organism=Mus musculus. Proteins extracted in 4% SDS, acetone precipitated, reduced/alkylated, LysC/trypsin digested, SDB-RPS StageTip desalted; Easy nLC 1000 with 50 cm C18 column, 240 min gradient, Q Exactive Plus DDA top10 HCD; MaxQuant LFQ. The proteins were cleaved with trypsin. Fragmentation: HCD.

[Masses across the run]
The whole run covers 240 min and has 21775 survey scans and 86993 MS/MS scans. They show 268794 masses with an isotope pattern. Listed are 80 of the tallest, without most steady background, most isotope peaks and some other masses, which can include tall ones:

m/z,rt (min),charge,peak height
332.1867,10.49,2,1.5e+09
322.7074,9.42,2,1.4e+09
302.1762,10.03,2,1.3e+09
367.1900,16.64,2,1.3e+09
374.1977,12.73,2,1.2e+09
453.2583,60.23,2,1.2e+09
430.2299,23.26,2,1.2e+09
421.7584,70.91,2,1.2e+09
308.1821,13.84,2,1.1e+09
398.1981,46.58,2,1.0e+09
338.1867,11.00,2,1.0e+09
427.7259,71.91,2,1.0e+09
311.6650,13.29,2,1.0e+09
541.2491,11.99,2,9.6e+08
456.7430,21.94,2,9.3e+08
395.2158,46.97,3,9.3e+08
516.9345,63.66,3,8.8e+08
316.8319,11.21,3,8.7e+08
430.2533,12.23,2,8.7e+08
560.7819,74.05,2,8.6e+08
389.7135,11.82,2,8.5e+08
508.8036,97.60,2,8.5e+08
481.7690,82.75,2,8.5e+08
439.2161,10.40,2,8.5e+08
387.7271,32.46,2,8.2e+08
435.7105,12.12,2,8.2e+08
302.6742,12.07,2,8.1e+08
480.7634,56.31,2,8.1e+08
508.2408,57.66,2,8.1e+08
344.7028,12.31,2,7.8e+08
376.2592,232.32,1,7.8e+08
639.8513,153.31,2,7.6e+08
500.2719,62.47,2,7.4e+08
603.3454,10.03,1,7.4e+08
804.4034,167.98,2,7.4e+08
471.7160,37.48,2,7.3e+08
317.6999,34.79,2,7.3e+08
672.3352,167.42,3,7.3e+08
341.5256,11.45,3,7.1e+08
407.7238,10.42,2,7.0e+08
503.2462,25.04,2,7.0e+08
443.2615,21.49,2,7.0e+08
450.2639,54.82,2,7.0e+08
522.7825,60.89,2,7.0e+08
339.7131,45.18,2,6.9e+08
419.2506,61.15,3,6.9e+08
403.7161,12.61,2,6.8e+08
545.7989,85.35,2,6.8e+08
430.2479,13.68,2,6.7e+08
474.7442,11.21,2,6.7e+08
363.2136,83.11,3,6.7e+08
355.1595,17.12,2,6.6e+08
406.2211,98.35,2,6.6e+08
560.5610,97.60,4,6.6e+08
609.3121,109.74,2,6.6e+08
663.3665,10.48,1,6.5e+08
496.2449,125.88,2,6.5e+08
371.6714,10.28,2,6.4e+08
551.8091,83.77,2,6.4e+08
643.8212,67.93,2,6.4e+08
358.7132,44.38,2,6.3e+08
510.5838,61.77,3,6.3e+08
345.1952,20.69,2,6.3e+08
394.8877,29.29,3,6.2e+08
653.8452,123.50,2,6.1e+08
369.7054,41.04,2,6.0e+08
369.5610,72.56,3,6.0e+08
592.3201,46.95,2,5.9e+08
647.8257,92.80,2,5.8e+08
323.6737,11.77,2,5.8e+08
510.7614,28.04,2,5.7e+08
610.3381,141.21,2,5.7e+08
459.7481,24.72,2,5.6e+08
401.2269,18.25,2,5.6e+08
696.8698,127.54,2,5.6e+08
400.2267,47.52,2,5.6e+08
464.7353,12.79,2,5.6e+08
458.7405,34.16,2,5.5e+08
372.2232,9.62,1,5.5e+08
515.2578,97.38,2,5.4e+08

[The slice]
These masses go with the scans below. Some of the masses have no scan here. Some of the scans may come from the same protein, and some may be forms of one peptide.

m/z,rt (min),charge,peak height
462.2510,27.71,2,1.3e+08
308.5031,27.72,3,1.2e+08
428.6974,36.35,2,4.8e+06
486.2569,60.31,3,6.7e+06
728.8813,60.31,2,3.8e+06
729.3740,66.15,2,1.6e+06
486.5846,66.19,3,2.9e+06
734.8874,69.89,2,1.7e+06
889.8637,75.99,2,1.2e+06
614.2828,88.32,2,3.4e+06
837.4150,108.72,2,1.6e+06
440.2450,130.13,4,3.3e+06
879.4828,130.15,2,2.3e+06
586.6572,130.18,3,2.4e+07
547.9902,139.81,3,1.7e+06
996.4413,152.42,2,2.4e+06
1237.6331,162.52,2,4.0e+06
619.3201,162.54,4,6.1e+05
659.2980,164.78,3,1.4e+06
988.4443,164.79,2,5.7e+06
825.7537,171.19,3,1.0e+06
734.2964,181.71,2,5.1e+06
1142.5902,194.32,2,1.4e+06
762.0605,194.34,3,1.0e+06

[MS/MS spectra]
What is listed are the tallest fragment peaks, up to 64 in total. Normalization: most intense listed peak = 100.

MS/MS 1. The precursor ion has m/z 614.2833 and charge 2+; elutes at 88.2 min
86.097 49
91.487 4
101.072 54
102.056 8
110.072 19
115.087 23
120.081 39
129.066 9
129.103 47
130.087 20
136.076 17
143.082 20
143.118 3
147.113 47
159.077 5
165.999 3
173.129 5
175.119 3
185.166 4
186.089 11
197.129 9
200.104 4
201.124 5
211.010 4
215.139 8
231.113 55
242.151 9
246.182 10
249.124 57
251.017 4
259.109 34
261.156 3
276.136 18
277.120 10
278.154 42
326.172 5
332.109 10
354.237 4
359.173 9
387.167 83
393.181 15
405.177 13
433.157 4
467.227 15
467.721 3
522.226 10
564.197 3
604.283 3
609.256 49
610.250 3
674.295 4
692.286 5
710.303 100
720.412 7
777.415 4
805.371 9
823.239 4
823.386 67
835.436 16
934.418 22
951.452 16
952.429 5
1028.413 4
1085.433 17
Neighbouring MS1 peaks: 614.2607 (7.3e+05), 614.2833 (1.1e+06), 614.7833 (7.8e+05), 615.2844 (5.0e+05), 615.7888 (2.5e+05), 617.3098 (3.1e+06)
Labelled peaks:
m/z 147.113: y1 +K
m/z 278.154: y2 +M
m/z 393.181: y3 +D
m/z 522.226: y4 +E
m/z 609.256: y5 +S
m/z 710.303: y6 +T
m/z 823.386: y7 +L
m/z 951.452: y8 +Q
m/z 277.120: b2 +EF
m/z 405.177: b3 +Q
m/z 129.103: y1-18
m/z 130.087: y1-17
m/z 805.371: y7-18
m/z 934.418: y8-17
m/z 467.227: y8-18^2
m/z 259.109: b2-18
m/z 387.167: b3-18
m/z 102.056: a1
m/z 249.124: a2
m/z 197.129: int LT-18
m/z 215.139: int LT
m/z 242.151: int QL
m/z 276.136: int FQ
m/z 332.109: int SED
m/z 433.157: int TSED
m/z 86.097: immonium L/I
m/z 101.072: immonium Q
m/z 120.081: immonium F
Shortlist: {"EFQLTSEDMK": "confident"}

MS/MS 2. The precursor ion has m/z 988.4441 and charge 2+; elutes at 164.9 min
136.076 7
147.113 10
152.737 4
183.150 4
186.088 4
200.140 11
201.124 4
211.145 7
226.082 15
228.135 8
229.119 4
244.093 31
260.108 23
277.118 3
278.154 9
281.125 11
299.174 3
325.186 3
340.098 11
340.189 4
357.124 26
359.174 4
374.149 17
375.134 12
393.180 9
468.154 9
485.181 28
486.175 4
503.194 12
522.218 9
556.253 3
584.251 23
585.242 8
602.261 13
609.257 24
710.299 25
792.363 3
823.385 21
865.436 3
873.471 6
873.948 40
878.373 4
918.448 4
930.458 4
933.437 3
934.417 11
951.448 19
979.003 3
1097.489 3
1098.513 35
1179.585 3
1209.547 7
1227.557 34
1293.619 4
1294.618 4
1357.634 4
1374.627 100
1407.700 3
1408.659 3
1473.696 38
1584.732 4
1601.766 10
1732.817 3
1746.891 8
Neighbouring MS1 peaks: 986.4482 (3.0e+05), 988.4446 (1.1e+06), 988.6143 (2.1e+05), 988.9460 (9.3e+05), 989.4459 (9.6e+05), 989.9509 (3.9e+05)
Relative to scan 1, the neutral mass is about 748.32 Da heavier. Recurring here: scan 1's y1, y2, y3, y4, y5, y6, y7 and y8.
Labelled peaks:
m/z 147.113: y1 +K
m/z 278.154: y2 +M
m/z 393.180: y3 +D
m/z 522.218: y4 +E
m/z 609.257: y5 +S
m/z 710.299: y6 +T
m/z 823.385: y7 +L
m/z 951.448: y8 +Q
m/z 1098.513: y9 +F
m/z 1227.557: y10 +E
m/z 1374.627: y11 +F
m/z 1473.696: y12 +V
m/z 1601.766: y13 +Q
m/z 244.093: b2 +EN
m/z 375.134: b3 +M
m/z 503.194: b4 +Q
m/z 602.261: b5 +V
m/z 878.373: b7 +FE
m/z 933.437: y8-18
m/z 934.417: y8-17
m/z 1209.547: y10-18
m/z 1584.732: y13-17
m/z 226.082: b2-18
m/z 357.124: b3-18
m/z 485.181: b4-18
m/z 584.251: b5-18
m/z 200.140: int QV-28
m/z 228.135: int QV
m/z 260.108: int MQ
m/z 277.118: int FE
m/z 359.174: int MQV
m/z 374.149: int NMQ
Shortlist: {"ENMQVFEFQLTSEDMK": "confident"}

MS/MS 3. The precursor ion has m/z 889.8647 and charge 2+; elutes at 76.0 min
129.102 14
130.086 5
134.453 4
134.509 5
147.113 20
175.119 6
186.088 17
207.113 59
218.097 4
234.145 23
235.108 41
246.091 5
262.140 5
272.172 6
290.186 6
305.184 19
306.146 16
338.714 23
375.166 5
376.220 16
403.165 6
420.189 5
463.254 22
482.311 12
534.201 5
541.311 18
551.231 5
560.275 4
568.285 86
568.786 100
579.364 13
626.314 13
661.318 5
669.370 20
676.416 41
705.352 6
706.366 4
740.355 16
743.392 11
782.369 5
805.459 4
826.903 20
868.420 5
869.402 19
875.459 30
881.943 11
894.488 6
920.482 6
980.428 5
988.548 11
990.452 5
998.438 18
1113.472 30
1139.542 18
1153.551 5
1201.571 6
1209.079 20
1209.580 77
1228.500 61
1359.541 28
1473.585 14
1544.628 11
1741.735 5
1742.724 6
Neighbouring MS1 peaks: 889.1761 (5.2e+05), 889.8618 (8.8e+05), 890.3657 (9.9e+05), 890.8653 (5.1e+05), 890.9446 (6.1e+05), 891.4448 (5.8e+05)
Labelled peaks:
m/z 147.113: y1 +K
m/z 234.145: y2 +S
m/z 305.184: y3 +A
m/z 376.220: y4 +A
m/z 463.254: y5 +S
m/z 626.314: y6 +Y
m/z 740.355: y7 +N
m/z 869.402: y8 +E
m/z 998.438: y9 +E
m/z 1113.472: y10 +D
m/z 1228.500: y11 +D
m/z 1359.541: y12 +M
m/z 1473.585: y13 +N
m/z 1544.628: y14 +A
m/z 235.108: b2 +SF
m/z 306.146: b3 +A
m/z 420.189: b4 +N
m/z 551.231: b5 +M
m/z 129.102: y1-18
m/z 130.086: y1-17
m/z 980.428: y9-18
m/z 403.165: b4-17
m/z 534.201: b5-17
m/z 207.113: a2
m/z 186.088: int AN
m/z 218.097: int NM-28
m/z 246.091: int NM
Shortlist: {"SFANMDDEENYSAASK": "confident"}

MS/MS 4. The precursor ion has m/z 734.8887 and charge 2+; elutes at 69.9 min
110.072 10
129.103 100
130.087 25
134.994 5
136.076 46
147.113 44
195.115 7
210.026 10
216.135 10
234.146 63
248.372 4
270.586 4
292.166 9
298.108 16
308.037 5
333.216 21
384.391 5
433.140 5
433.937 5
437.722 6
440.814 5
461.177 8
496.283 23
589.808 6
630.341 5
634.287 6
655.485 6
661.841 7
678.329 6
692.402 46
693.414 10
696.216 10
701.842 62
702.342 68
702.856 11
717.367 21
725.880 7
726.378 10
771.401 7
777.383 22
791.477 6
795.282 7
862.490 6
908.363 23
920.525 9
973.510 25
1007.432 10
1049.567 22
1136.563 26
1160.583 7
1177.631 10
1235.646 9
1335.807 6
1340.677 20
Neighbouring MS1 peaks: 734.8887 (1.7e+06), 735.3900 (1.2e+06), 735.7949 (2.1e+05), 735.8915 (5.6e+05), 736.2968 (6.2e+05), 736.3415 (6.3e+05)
Labelled peaks:
m/z 147.113: y1 +K
m/z 234.146: y2 +S
m/z 333.216: y3 +V
m/z 496.283: y4 +Y
m/z 692.402: y6 +PV
m/z 791.477: y7 +V
m/z 920.525: y8 +E
m/z 1049.567: y9 +E
m/z 1177.631: y10 +Q
m/z 1340.677: y11 +Y
m/z 292.166: b2 +KY
m/z 777.383: b6
m/z 437.722: b7^2 +P
m/z 973.510: b8 +V
m/z 1136.563: b9 +Y
m/z 1235.646: b10 +V
m/z 661.841: b11^2 +S
m/z 129.103: y1-18
m/z 130.087: y1-17
m/z 216.135: y2-18
m/z 1160.583: y10-17
m/z 725.880: precursor-18^2
m/z 726.378: precursor-17^2
m/z 136.076: immonium Y
Shortlist: {"KYQEEVPVYVSK": "confident"}

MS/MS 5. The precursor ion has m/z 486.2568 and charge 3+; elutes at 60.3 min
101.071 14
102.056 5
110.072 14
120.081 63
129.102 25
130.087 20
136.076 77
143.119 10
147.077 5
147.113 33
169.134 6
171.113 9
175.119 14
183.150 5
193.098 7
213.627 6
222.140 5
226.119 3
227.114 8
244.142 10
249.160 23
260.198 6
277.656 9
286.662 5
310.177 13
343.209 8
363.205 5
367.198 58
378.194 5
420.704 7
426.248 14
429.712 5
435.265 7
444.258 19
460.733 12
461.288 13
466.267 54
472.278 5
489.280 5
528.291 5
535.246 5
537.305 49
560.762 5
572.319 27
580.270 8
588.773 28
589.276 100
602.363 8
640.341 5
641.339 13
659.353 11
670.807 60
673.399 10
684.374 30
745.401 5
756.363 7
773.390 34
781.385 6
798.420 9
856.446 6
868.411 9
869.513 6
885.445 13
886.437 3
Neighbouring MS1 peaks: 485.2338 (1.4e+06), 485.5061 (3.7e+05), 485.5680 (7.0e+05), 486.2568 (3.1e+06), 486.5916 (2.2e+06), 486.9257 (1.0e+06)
Labelled peaks:
m/z 147.113: y1 +K
m/z 310.177: y2 +Y
m/z 367.198: y3 +G
m/z 466.267: y4 +V
m/z 537.305: y5 +A
m/z 684.374: y6 +F
m/z 798.420: y7 +N
m/z 885.445: y8 +S
m/z 244.142: b2 +SR
m/z 343.209: b3 +V
m/z 444.258: b4 +T
m/z 572.319: b5 +Q
m/z 286.662: b5^2
m/z 659.353: b6 +S
m/z 773.390: b7 +N
m/z 460.733: b8^2 +F
m/z 129.102: y1-18
m/z 130.087: y1-17
m/z 147.077: y2-17^2
m/z 781.385: y7-17
m/z 227.114: b2-17
m/z 426.248: b4-18
m/z 213.627: b4-18^2
m/z 277.656: b5-18^2
m/z 641.339: b6-18
m/z 756.363: b7-17
m/z 378.194: b7-18^2
m/z 745.401: a7
m/z 143.119: int AV-28
m/z 171.113: int AV
m/z 101.071: immonium Q
m/z 120.081: immonium F
m/z 136.076: immonium Y
Shortlist: {"SRVTQSNFAVGYK": "confident"}

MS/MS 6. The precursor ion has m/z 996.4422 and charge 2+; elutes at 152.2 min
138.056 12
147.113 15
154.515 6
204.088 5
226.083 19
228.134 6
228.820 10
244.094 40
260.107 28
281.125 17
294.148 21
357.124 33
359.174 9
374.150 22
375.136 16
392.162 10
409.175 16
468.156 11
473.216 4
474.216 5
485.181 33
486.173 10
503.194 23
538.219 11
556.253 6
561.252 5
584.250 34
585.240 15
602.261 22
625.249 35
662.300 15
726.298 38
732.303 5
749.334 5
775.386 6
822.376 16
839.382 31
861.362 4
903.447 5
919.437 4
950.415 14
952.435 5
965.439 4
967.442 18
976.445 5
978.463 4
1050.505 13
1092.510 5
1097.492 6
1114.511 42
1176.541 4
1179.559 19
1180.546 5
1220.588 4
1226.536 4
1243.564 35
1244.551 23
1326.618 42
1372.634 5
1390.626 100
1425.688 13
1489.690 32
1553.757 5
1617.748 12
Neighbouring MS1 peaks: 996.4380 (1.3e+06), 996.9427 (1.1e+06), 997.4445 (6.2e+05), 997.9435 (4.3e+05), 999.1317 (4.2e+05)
Relative to scan 2, the neutral mass is about 16.00 Da heavier. Recurring here: scan 2's b2, b3, b4, b5 and y1. Shifted by that mass: scan 2's y2 to 294.148, y3 to 409.175, y4 to 538.219, y5 to 625.249, y6 to 726.298.
Labelled peaks:
m/z 147.113: y1 +K
m/z 294.148: y2 +M(+15.99)
m/z 409.175: y3 +D
m/z 538.219: y4 +E
m/z 625.249: y5 +S
m/z 726.298: y6 +T
m/z 839.382: y7 +L
m/z 967.442: y8 +Q
m/z 1114.511: y9 +F
m/z 1243.564: y10 +E
m/z 1390.626: y11 +F
m/z 1489.690: y12 +V
m/z 1617.748: y13 +Q
m/z 244.094: b2 +EN
m/z 375.136: b3 +M
m/z 503.194: b4 +Q
m/z 602.261: b5 +V
m/z 749.334: b6 +F
m/z 561.252: y5-64
m/z 662.300: y6-64
m/z 775.386: y7-64
m/z 903.447: y8-64
m/z 950.415: y8-17
m/z 1050.505: y9-64
m/z 1097.492: y9-17
m/z 1179.559: y10-64
m/z 1226.536: y10-17
m/z 1326.618: y11-64
m/z 1425.688: y12-64
m/z 1553.757: y13-64
m/z 226.083: b2-18
m/z 357.124: b3-18
m/z 485.181: b4-18
m/z 584.250: b5-18
m/z 585.240: b5-17
m/z 732.303: b6-17
m/z 228.134: int QV
m/z 260.107: int MQ
m/z 359.174: int MQV
m/z 374.150: int NMQ
m/z 473.216: int NMQV
Shortlist: {"ENMQVFEFQLTSEDM(+15.99)K": "confident"}

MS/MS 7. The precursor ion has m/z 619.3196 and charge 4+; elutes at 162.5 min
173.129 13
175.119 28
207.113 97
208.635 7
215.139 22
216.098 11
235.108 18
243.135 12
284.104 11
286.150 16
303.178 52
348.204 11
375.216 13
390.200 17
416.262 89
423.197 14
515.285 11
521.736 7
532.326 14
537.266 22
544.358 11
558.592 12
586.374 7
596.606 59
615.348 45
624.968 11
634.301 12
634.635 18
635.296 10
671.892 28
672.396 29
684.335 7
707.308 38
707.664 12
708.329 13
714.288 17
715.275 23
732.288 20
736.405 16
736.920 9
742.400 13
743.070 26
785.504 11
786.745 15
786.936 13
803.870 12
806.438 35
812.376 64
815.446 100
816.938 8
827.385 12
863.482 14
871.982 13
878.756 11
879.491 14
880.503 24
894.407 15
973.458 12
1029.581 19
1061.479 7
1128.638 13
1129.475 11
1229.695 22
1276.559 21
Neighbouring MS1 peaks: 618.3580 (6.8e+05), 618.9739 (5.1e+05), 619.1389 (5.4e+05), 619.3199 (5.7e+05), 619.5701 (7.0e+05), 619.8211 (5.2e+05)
Labelled peaks:
m/z 544.358: y5
m/z 785.504: y7 +QL
m/z 1029.581: y9 +ED
m/z 515.285: y9^2
m/z 1128.638: y10 +V
m/z 1229.695: y11 +T
m/z 615.348: y11^2
m/z 671.892: y12^2 +I
m/z 736.405: y13^2 +E
m/z 786.936: y14^2 +T
m/z 815.446: y15^2 +G
m/z 871.982: y16^2 +L
m/z 732.288: b6
m/z 806.438: y15-18^2
m/z 863.482: y16-17^2
m/z 284.104: b2-17
m/z 714.288: b6-18
m/z 715.275: b6-17
m/z 827.385: b7-18
m/z 672.396: y12^2+i
Shortlist: {"WNTDNTLGTEITVEDQLARGLK": "probable"}
Probable co-eluting peptide: SFPLHFDENSFFAGDK/3 at m/z 619.95, with b2 235.108, y4 390.200, y5 537.266, y6 684.335, y10 1129.475, y11 1276.559

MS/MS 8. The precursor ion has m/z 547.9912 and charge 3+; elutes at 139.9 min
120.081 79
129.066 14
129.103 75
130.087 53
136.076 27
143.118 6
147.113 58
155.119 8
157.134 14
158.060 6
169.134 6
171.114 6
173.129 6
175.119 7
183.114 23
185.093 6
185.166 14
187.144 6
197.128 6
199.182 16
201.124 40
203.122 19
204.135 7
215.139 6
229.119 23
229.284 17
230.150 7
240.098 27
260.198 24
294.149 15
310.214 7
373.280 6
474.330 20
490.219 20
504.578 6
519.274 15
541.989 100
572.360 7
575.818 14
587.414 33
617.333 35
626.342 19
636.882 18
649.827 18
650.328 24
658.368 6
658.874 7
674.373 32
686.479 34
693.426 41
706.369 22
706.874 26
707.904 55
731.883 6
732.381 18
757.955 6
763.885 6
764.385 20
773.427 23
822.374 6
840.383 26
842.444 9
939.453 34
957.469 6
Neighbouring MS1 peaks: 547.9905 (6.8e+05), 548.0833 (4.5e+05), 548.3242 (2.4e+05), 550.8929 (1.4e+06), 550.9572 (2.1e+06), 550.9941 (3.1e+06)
Labelled peaks:
m/z 147.113: y1 +K
m/z 260.198: y2 +L
m/z 373.280: y3 +L
m/z 187.144: y3^2
m/z 474.330: y4 +T
m/z 587.414: y5 +L
m/z 686.479: y6 +V
m/z 572.360: y10^2
m/z 636.882: y11^2 +E
m/z 693.426: y12^2 +L
m/z 129.103: y1-18
m/z 130.087: y1-17
m/z 240.098: b2-17
m/z 840.383: b7-17
m/z 939.453: b8-17
m/z 519.274: b9-18^2
m/z 575.818: b10-18^2
m/z 626.342: b11-18^2
m/z 541.989: precursor-18^3
Shortlist: {"QQLERDSVVLTLLK": "confident"}

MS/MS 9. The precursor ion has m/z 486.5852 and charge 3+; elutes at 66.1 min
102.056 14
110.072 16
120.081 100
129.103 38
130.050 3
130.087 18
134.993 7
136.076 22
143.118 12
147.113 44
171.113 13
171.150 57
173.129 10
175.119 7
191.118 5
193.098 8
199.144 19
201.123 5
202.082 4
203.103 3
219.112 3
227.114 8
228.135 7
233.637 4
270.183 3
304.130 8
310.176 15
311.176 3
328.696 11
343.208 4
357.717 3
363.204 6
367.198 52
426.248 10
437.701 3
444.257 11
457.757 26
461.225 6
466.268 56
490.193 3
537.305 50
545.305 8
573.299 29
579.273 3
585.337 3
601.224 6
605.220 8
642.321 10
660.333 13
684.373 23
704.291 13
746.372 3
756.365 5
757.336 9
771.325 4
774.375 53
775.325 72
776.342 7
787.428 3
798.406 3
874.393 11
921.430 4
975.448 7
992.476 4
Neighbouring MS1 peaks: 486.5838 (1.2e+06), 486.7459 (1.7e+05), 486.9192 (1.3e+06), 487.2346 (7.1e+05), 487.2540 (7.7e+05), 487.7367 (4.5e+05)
Against scan 5, the neutral mass is about 0.99 Da heavier. The peaks in common include scan 5's b3, b4, y1, y2, y3, y4, y5 and y6. Moved by the same mass, divided by the ion's charge: that scan's b5 to 573.299, b6 to 660.333, b7 to 774.375, b8^2 to 461.225.
Labelled peaks:
m/z 147.113: y1 +K
m/z 310.176: y2 +Y
m/z 367.198: y3 +G
m/z 466.268: y4 +V
m/z 233.637: y4^2
m/z 537.305: y5 +A
m/z 684.373: y6 +F
m/z 343.208: b3 +SRV
m/z 444.257: b4 +T
m/z 573.299: b5 +Q(+0.98)
m/z 660.333: b6 +S
m/z 774.375: b7 +N
m/z 461.225: b8^2 +F
m/z 992.476: b9 +A
m/z 129.103: y1-18
m/z 130.087: y1-17
m/z 227.114: b2-17
m/z 426.248: b4-18
m/z 642.321: b6-18
m/z 756.365: b7-18
m/z 975.448: b9-17
m/z 545.305: a5
m/z 143.118: int AV-28
m/z 171.113: int AV
m/z 173.129: int VT-28
m/z 191.118: int FA-28
m/z 201.123: int VT
m/z 202.082: int SN
m/z 219.112: int FA
m/z 228.135: int AVG
m/z 120.081: immonium F
m/z 136.076: immonium Y
Shortlist: {"SRVTQ(+0.98)SNFAVGYK": "confident"}

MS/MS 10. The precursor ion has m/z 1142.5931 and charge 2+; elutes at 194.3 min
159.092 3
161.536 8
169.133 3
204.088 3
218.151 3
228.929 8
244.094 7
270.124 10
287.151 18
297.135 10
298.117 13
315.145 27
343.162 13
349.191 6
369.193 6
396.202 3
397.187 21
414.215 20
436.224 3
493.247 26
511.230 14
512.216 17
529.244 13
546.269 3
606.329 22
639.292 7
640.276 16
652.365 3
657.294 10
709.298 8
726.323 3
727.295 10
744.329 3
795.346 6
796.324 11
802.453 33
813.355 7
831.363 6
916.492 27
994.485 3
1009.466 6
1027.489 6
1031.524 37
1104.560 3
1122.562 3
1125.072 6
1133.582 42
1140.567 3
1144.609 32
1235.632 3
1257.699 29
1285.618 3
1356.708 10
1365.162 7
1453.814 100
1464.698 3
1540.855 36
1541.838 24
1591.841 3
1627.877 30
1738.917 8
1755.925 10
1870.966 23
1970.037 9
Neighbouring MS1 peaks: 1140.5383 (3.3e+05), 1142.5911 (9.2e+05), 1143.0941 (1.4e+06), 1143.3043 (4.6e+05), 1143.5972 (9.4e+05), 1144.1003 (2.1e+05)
Labelled peaks:
m/z 218.151: y2 +AK
m/z 349.191: y3 +M
m/z 436.224: y4 +S
m/z 493.247: y5 +G
m/z 606.329: y6 +L
m/z 802.453: y8 +PV
m/z 916.492: y9 +N
m/z 1031.524: y10 +D
m/z 1144.609: y11 +L
m/z 1257.699: y12 +L
m/z 1453.814: y14 +PV
m/z 1540.855: y15 +S
m/z 1627.877: y16 +S
m/z 1755.925: y17 +Q
m/z 1870.966: y18 +D
m/z 1970.037: y19 +V
m/z 315.145: b2 +QW
m/z 414.215: b3 +V
m/z 529.244: b4 +D
m/z 657.294: b5 +Q
m/z 744.329: b6 +S
m/z 831.363: b7 +S
m/z 1027.489: b9 +PV
m/z 1140.567: b10 +L
m/z 1738.917: y17-17
m/z 297.135: b2-18
m/z 298.117: b2-17
m/z 396.202: b3-18
m/z 397.187: b3-17
m/z 511.230: b4-18
m/z 512.216: b4-17
m/z 639.292: b5-18
m/z 640.276: b5-17
m/z 726.323: b6-18
m/z 727.295: b6-17
m/z 813.355: b7-18
m/z 1009.466: b9-18
m/z 1122.562: b10-18
m/z 1235.632: b11-18
m/z 1464.698: b13-18
m/z 287.151: a2
m/z 1133.582: precursor-18^2
m/z 244.094: int DQ
m/z 343.162: int VDQ
m/z 652.365: int PVLLDN
m/z 159.092: immonium W
Shortlist: {"QWVDQSSPVLLDNPVLGSMAK": "probable"}

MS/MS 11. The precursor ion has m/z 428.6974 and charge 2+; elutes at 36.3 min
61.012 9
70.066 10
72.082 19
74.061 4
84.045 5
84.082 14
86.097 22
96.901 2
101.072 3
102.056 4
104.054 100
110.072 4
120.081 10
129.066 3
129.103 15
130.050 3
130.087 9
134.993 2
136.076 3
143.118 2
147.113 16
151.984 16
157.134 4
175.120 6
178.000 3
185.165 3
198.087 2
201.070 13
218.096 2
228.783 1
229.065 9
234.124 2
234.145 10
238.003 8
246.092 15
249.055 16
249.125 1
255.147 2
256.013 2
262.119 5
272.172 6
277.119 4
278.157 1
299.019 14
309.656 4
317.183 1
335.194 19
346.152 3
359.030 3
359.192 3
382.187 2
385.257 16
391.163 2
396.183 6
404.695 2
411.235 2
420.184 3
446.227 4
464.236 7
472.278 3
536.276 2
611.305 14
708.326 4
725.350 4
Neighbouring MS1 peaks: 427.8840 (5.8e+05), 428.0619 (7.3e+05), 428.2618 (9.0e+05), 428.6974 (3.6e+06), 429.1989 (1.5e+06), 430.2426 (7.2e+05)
Labelled peaks:
m/z 147.113: y1 +K
m/z 234.145: y2 +S
m/z 335.194: y3 +T
m/z 464.236: y4 +E
m/z 611.305: y5 +F
m/z 725.350: y6 +N
m/z 246.092: b2 +MN
m/z 129.103: y1-18
m/z 130.087: y1-17
m/z 317.183: y3-18
m/z 446.227: y4-18
m/z 708.326: y6-17
m/z 229.065: b2-17
m/z 218.096: a2
m/z 420.184: precursor-17^2
m/z 234.124: int NF-28
m/z 249.125: int FE-28
m/z 262.119: int NF
m/z 277.119: int FE
m/z 391.163: int NFE
m/z 74.061: immonium T
m/z 84.045: immonium E-18
m/z 84.082: immonium K-17
m/z 102.056: immonium E
m/z 104.054: immonium M
m/z 120.081: immonium F
Shortlist: {"MNFETSK": "confident"}

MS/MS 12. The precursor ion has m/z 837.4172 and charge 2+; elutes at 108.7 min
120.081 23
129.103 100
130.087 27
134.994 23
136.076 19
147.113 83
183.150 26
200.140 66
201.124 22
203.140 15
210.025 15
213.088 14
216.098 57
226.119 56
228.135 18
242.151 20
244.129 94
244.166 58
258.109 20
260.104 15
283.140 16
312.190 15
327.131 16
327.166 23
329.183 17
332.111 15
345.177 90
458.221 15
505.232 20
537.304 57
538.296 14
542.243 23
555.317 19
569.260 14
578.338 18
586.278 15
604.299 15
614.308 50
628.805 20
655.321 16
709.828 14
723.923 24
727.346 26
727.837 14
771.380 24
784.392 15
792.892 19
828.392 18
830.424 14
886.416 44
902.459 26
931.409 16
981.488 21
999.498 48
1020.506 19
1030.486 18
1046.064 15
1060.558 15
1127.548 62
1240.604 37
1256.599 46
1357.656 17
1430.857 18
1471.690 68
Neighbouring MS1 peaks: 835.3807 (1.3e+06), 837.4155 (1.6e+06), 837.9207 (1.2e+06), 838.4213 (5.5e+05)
Labelled peaks:
m/z 203.140: y2 +IA
m/z 244.129: b2 +DK
m/z 345.177: b3 +T
m/z 555.317: b5 +PI
m/z 771.380: b7 +SE
m/z 886.416: b8 +D
m/z 999.498: b9 +I
m/z 1127.548: b10 +Q
m/z 1256.599: b11 +E
m/z 628.805: b11^2
m/z 1357.656: b12 +T
m/z 1471.690: b13 +N
m/z 792.892: b14^2 +I
m/z 226.119: b2-18
m/z 327.166: b3-18
m/z 537.304: b5-18
m/z 981.488: b9-18
m/z 727.346: b13-18^2
m/z 727.837: b13-17^2
m/z 200.140: int NI-28
m/z 201.124: int IS
m/z 216.098: int TN
m/z 228.135: int NI
m/z 242.151: int IQ
m/z 258.109: int QE
m/z 312.190: int TPI
m/z 329.183: int TNI
m/z 332.111: int SED
m/z 458.221: int ETNI
m/z 542.243: int PISED
Shortlist: {"DKTPISEDIQETNIA": "confident"}

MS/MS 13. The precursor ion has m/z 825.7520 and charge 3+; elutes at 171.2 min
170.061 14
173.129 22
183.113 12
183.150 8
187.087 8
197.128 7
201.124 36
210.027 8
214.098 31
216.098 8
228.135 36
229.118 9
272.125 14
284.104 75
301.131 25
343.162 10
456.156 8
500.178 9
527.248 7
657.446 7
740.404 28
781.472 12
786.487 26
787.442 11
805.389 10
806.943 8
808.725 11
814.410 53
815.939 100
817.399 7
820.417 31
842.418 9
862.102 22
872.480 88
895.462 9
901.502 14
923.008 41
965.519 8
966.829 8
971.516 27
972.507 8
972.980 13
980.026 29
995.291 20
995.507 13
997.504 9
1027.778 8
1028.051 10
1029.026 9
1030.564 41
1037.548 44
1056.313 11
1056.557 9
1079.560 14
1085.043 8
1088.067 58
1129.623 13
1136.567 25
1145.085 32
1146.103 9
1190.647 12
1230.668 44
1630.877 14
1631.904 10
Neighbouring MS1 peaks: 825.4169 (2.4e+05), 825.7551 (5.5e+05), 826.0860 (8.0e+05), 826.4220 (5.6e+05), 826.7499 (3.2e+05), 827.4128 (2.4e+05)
Against scan 7, the neutral mass is about 0.98 Da heavier. Moved by the same mass, divided by the ion's charge: that scan's y7 to 786.487, y9 to 1030.564, y10 to 1129.623, y11 to 1230.668, y15^2 to 815.939.
Labelled peaks:
m/z 657.446: y6
m/z 786.487: y7 +Q(+0.98)
m/z 901.502: y8 +D
m/z 1030.564: y9 +E
m/z 1129.623: y10 +V
m/z 1230.668: y11 +T
m/z 1630.877: y15
m/z 815.939: y15^2
m/z 872.480: y16^2 +L
m/z 923.008: y17^2 +T
m/z 980.026: y18^2 +N
m/z 1037.548: y19^2 +D
m/z 1088.067: y20^2 +T
m/z 1145.085: y21^2 +N
m/z 301.131: b2 +WN
m/z 806.943: y15-18^2
m/z 971.516: y18-17^2
m/z 1029.026: y19-17^2
m/z 1079.560: y20-17^2
m/z 1136.567: y21-17^2
m/z 284.104: b2-17
m/z 500.178: b4-17
m/z 173.129: int TV-28
m/z 183.113: int TV-18
m/z 201.124: int TV
m/z 216.098: int NT
m/z 229.118: int VE
Shortlist: {"WNTDNTLGTEITVEDQ(+0.98)LARGLK": "confident"}

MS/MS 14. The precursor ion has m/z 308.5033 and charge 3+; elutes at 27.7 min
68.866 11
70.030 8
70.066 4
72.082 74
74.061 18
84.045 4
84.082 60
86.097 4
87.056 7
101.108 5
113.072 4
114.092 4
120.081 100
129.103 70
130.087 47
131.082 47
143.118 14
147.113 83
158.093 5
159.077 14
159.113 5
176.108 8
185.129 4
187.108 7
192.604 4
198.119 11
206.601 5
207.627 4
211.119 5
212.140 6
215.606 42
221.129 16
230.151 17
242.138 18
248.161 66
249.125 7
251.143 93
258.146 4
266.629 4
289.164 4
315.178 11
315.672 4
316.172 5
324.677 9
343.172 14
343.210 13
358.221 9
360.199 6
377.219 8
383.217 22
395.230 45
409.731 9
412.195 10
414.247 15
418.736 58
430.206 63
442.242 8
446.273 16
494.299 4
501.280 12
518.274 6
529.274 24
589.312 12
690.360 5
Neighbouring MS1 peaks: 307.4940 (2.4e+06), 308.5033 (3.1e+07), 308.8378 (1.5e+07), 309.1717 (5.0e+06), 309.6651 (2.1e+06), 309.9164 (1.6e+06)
Labelled peaks:
m/z 147.113: y1 +K
m/z 74.061: y1^2
m/z 248.161: y2 +T
m/z 395.230: y3 +F
m/z 198.119: y3^2
m/z 494.299: y4 +V
m/z 383.217: y6^2 +RD
m/z 418.736: y7^2 +A
m/z 159.077: b2 +SA
m/z 315.178: b3 +R
m/z 158.093: b3^2
m/z 430.206: b4 +D
m/z 215.606: b4^2
m/z 529.274: b5 +V
m/z 129.103: y1-18
m/z 130.087: y1-17
m/z 230.151: y2-18
m/z 377.219: y3-18
m/z 409.731: y7-18^2
m/z 412.195: b4-18
m/z 206.601: b4-18^2
m/z 131.082: a2
m/z 501.280: a5
m/z 221.129: int FT-28
m/z 249.125: int FT
m/z 343.172: int ARD
m/z 442.242: int ARDV
m/z 518.274: int RDVF
m/z 72.082: immonium V
m/z 84.082: immonium K-17
m/z 101.108: immonium K
m/z 120.081: immonium F
Shortlist: {"SARDVFTK": "confident"}

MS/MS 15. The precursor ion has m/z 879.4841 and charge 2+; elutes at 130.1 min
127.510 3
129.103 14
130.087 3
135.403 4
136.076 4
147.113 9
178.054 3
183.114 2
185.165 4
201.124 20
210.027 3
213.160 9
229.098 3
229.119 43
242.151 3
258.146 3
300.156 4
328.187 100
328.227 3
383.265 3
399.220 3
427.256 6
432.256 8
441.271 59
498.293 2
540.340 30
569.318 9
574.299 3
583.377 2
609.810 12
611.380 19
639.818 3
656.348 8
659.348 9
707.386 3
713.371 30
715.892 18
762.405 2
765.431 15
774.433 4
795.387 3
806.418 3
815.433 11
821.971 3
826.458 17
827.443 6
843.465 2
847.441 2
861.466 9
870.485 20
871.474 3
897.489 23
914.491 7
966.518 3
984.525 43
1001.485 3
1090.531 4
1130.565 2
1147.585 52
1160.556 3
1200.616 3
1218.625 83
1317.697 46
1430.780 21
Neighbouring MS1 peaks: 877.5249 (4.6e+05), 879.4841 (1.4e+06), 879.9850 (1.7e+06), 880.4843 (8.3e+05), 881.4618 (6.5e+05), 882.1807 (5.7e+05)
Labelled peaks:
m/z 147.113: y1 +K
m/z 432.256: y3 +RE
m/z 569.318: y4 +H
m/z 656.348: y5 +S
m/z 713.371: y6 +G
m/z 826.458: y7 +L
m/z 897.489: y8 +A
m/z 984.525: y9 +S
m/z 1147.585: y10 +Y
m/z 574.299: y10^2
m/z 1218.625: y11 +A
m/z 609.810: y11^2
m/z 1317.697: y12 +V
m/z 659.348: y12^2
m/z 1430.780: y13 +L
m/z 715.892: y13^2
m/z 765.431: y14^2 +V
m/z 821.971: y15^2 +I
m/z 229.119: b2 +DI
m/z 328.187: b3 +V
m/z 441.271: b4 +L
m/z 540.340: b5 +V
m/z 611.380: b6 +A
m/z 774.433: b7 +Y
m/z 861.466: b8 +S
m/z 806.418: b15^2
m/z 129.103: y1-18
m/z 130.087: y1-17
m/z 258.146: y2-18
m/z 966.518: y9-18
m/z 1130.565: y10-17
m/z 1200.616: y11-18
m/z 707.386: y13-17^2
m/z 843.465: b8-18
m/z 914.491: b9-18
m/z 201.124: a2
m/z 870.485: precursor-18^2
m/z 185.165: int IV-28
m/z 213.160: int IV
m/z 242.151: int ALG
m/z 383.265: int VLVA
m/z 136.076: immonium Y
Shortlist: {"DIVLVAYSALGSHREK": "confident"}

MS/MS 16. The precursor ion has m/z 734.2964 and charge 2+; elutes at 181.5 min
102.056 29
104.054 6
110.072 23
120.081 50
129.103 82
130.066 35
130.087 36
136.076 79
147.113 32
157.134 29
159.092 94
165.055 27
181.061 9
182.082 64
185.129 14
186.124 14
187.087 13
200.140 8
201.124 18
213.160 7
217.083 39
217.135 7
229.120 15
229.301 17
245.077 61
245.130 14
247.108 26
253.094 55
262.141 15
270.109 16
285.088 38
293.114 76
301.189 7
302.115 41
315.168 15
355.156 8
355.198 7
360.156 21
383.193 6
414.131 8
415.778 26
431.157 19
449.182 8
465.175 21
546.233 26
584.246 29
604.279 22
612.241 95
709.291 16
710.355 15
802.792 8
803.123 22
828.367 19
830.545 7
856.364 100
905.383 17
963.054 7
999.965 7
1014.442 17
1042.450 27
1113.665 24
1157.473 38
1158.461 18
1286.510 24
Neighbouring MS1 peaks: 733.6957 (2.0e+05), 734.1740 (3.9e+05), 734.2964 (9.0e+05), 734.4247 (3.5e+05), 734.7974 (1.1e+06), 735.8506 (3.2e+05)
Labelled peaks:
m/z 182.082: y1 +Y
m/z 253.094: b2 +DH
m/z 465.175: b4 +PD
m/z 612.241: b5 +F
m/z 709.291: b6 +P
m/z 355.156: b6^2
m/z 856.364: b7 +F
m/z 1042.450: b8 +W
m/z 1157.473: b9 +D
m/z 1286.510: b10 +E
m/z 293.114: y2-18
m/z 584.246: a5
m/z 828.367: a7
m/z 217.083: int DE-28
m/z 217.135: int FP-28
m/z 245.077: int DE
m/z 245.130: int FP
m/z 302.115: int WD
m/z 360.156: int PDF
m/z 431.157: int WDE
m/z 449.182: int FWD
m/z 546.233: int PFWD
m/z 604.279: int PDFPF
m/z 102.056: immonium E
m/z 110.072: immonium H
m/z 120.081: immonium F
m/z 136.076: immonium Y
m/z 159.092: immonium W
Shortlist: {"DHPDFPFWDEY": "confident"}

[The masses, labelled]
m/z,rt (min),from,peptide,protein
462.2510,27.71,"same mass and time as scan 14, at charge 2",SARDVFTK,Vdac1
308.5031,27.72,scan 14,SARDVFTK,Vdac1
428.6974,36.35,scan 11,MNFETSK,Vdac1
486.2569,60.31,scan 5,SRVTQSNFAVGYK,Vdac1
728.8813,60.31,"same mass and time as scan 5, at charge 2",SRVTQSNFAVGYK,Vdac1
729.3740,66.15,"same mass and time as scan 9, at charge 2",SRVTQ(+0.98)SNFAVGYK,Vdac1
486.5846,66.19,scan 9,SRVTQ(+0.98)SNFAVGYK,Vdac1
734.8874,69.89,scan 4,KYQEEVPVYVSK,Zw10
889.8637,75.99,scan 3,SFANMDDEENYSAASK,Zw10
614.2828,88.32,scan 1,EFQLTSEDMK,Akr1c6
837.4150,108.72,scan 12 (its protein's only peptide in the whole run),DKTPISEDIQETNIA,Btc (rests on one peptide)
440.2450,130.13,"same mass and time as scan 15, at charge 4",DIVLVAYSALGSHREK,Akr1c6
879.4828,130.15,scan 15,DIVLVAYSALGSHREK,Akr1c6
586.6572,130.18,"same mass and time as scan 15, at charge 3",DIVLVAYSALGSHREK,Akr1c6
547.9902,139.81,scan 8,QQLERDSVVLTLLK,Zw10
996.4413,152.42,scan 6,ENMQVFEFQLTSEDM(+15.99)K,Akr1c6
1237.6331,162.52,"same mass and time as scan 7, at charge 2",WNTDNTLGTEITVEDQLARGLK,Vdac1
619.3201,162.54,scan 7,WNTDNTLGTEITVEDQLARGLK,Vdac1
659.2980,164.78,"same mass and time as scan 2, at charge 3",ENMQVFEFQLTSEDMK,Akr1c6
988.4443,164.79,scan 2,ENMQVFEFQLTSEDMK,Akr1c6
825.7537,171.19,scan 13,WNTDNTLGTEITVEDQ(+0.98)LARGLK,Vdac1
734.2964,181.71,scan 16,DHPDFPFWDEY,Akr1c6
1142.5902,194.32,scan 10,QWVDQSSPVLLDNPVLGSMAK,Akr1c6
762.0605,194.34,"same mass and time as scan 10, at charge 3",QWVDQSSPVLLDNPVLGSMAK,Akr1c6

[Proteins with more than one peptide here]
- Scans 1, 2, 6, 10, 15 and 16: 5 peptides of Estradiol 17 beta-dehydrogenase 5 (Akr1c6, P70694). These scans cover residues 210-246, 279-294 and 313-323 of its 323 residues.
- Scans 3, 4 and 8: 3 peptides of Centromere/kinetochore protein zw10 homolog (Zw10, O54692). These scans cover residues 97-110, 609-624 and 708-719 of its 779 residues.
- Scans 5, 7, 9, 11, 13 and 14: 4 peptides of Non-selective voltage-gated ion channel VDAC1 (Vdac1, Q60932). These scans cover residues 26-33, 88-109 and 168-187 of its 296 residues.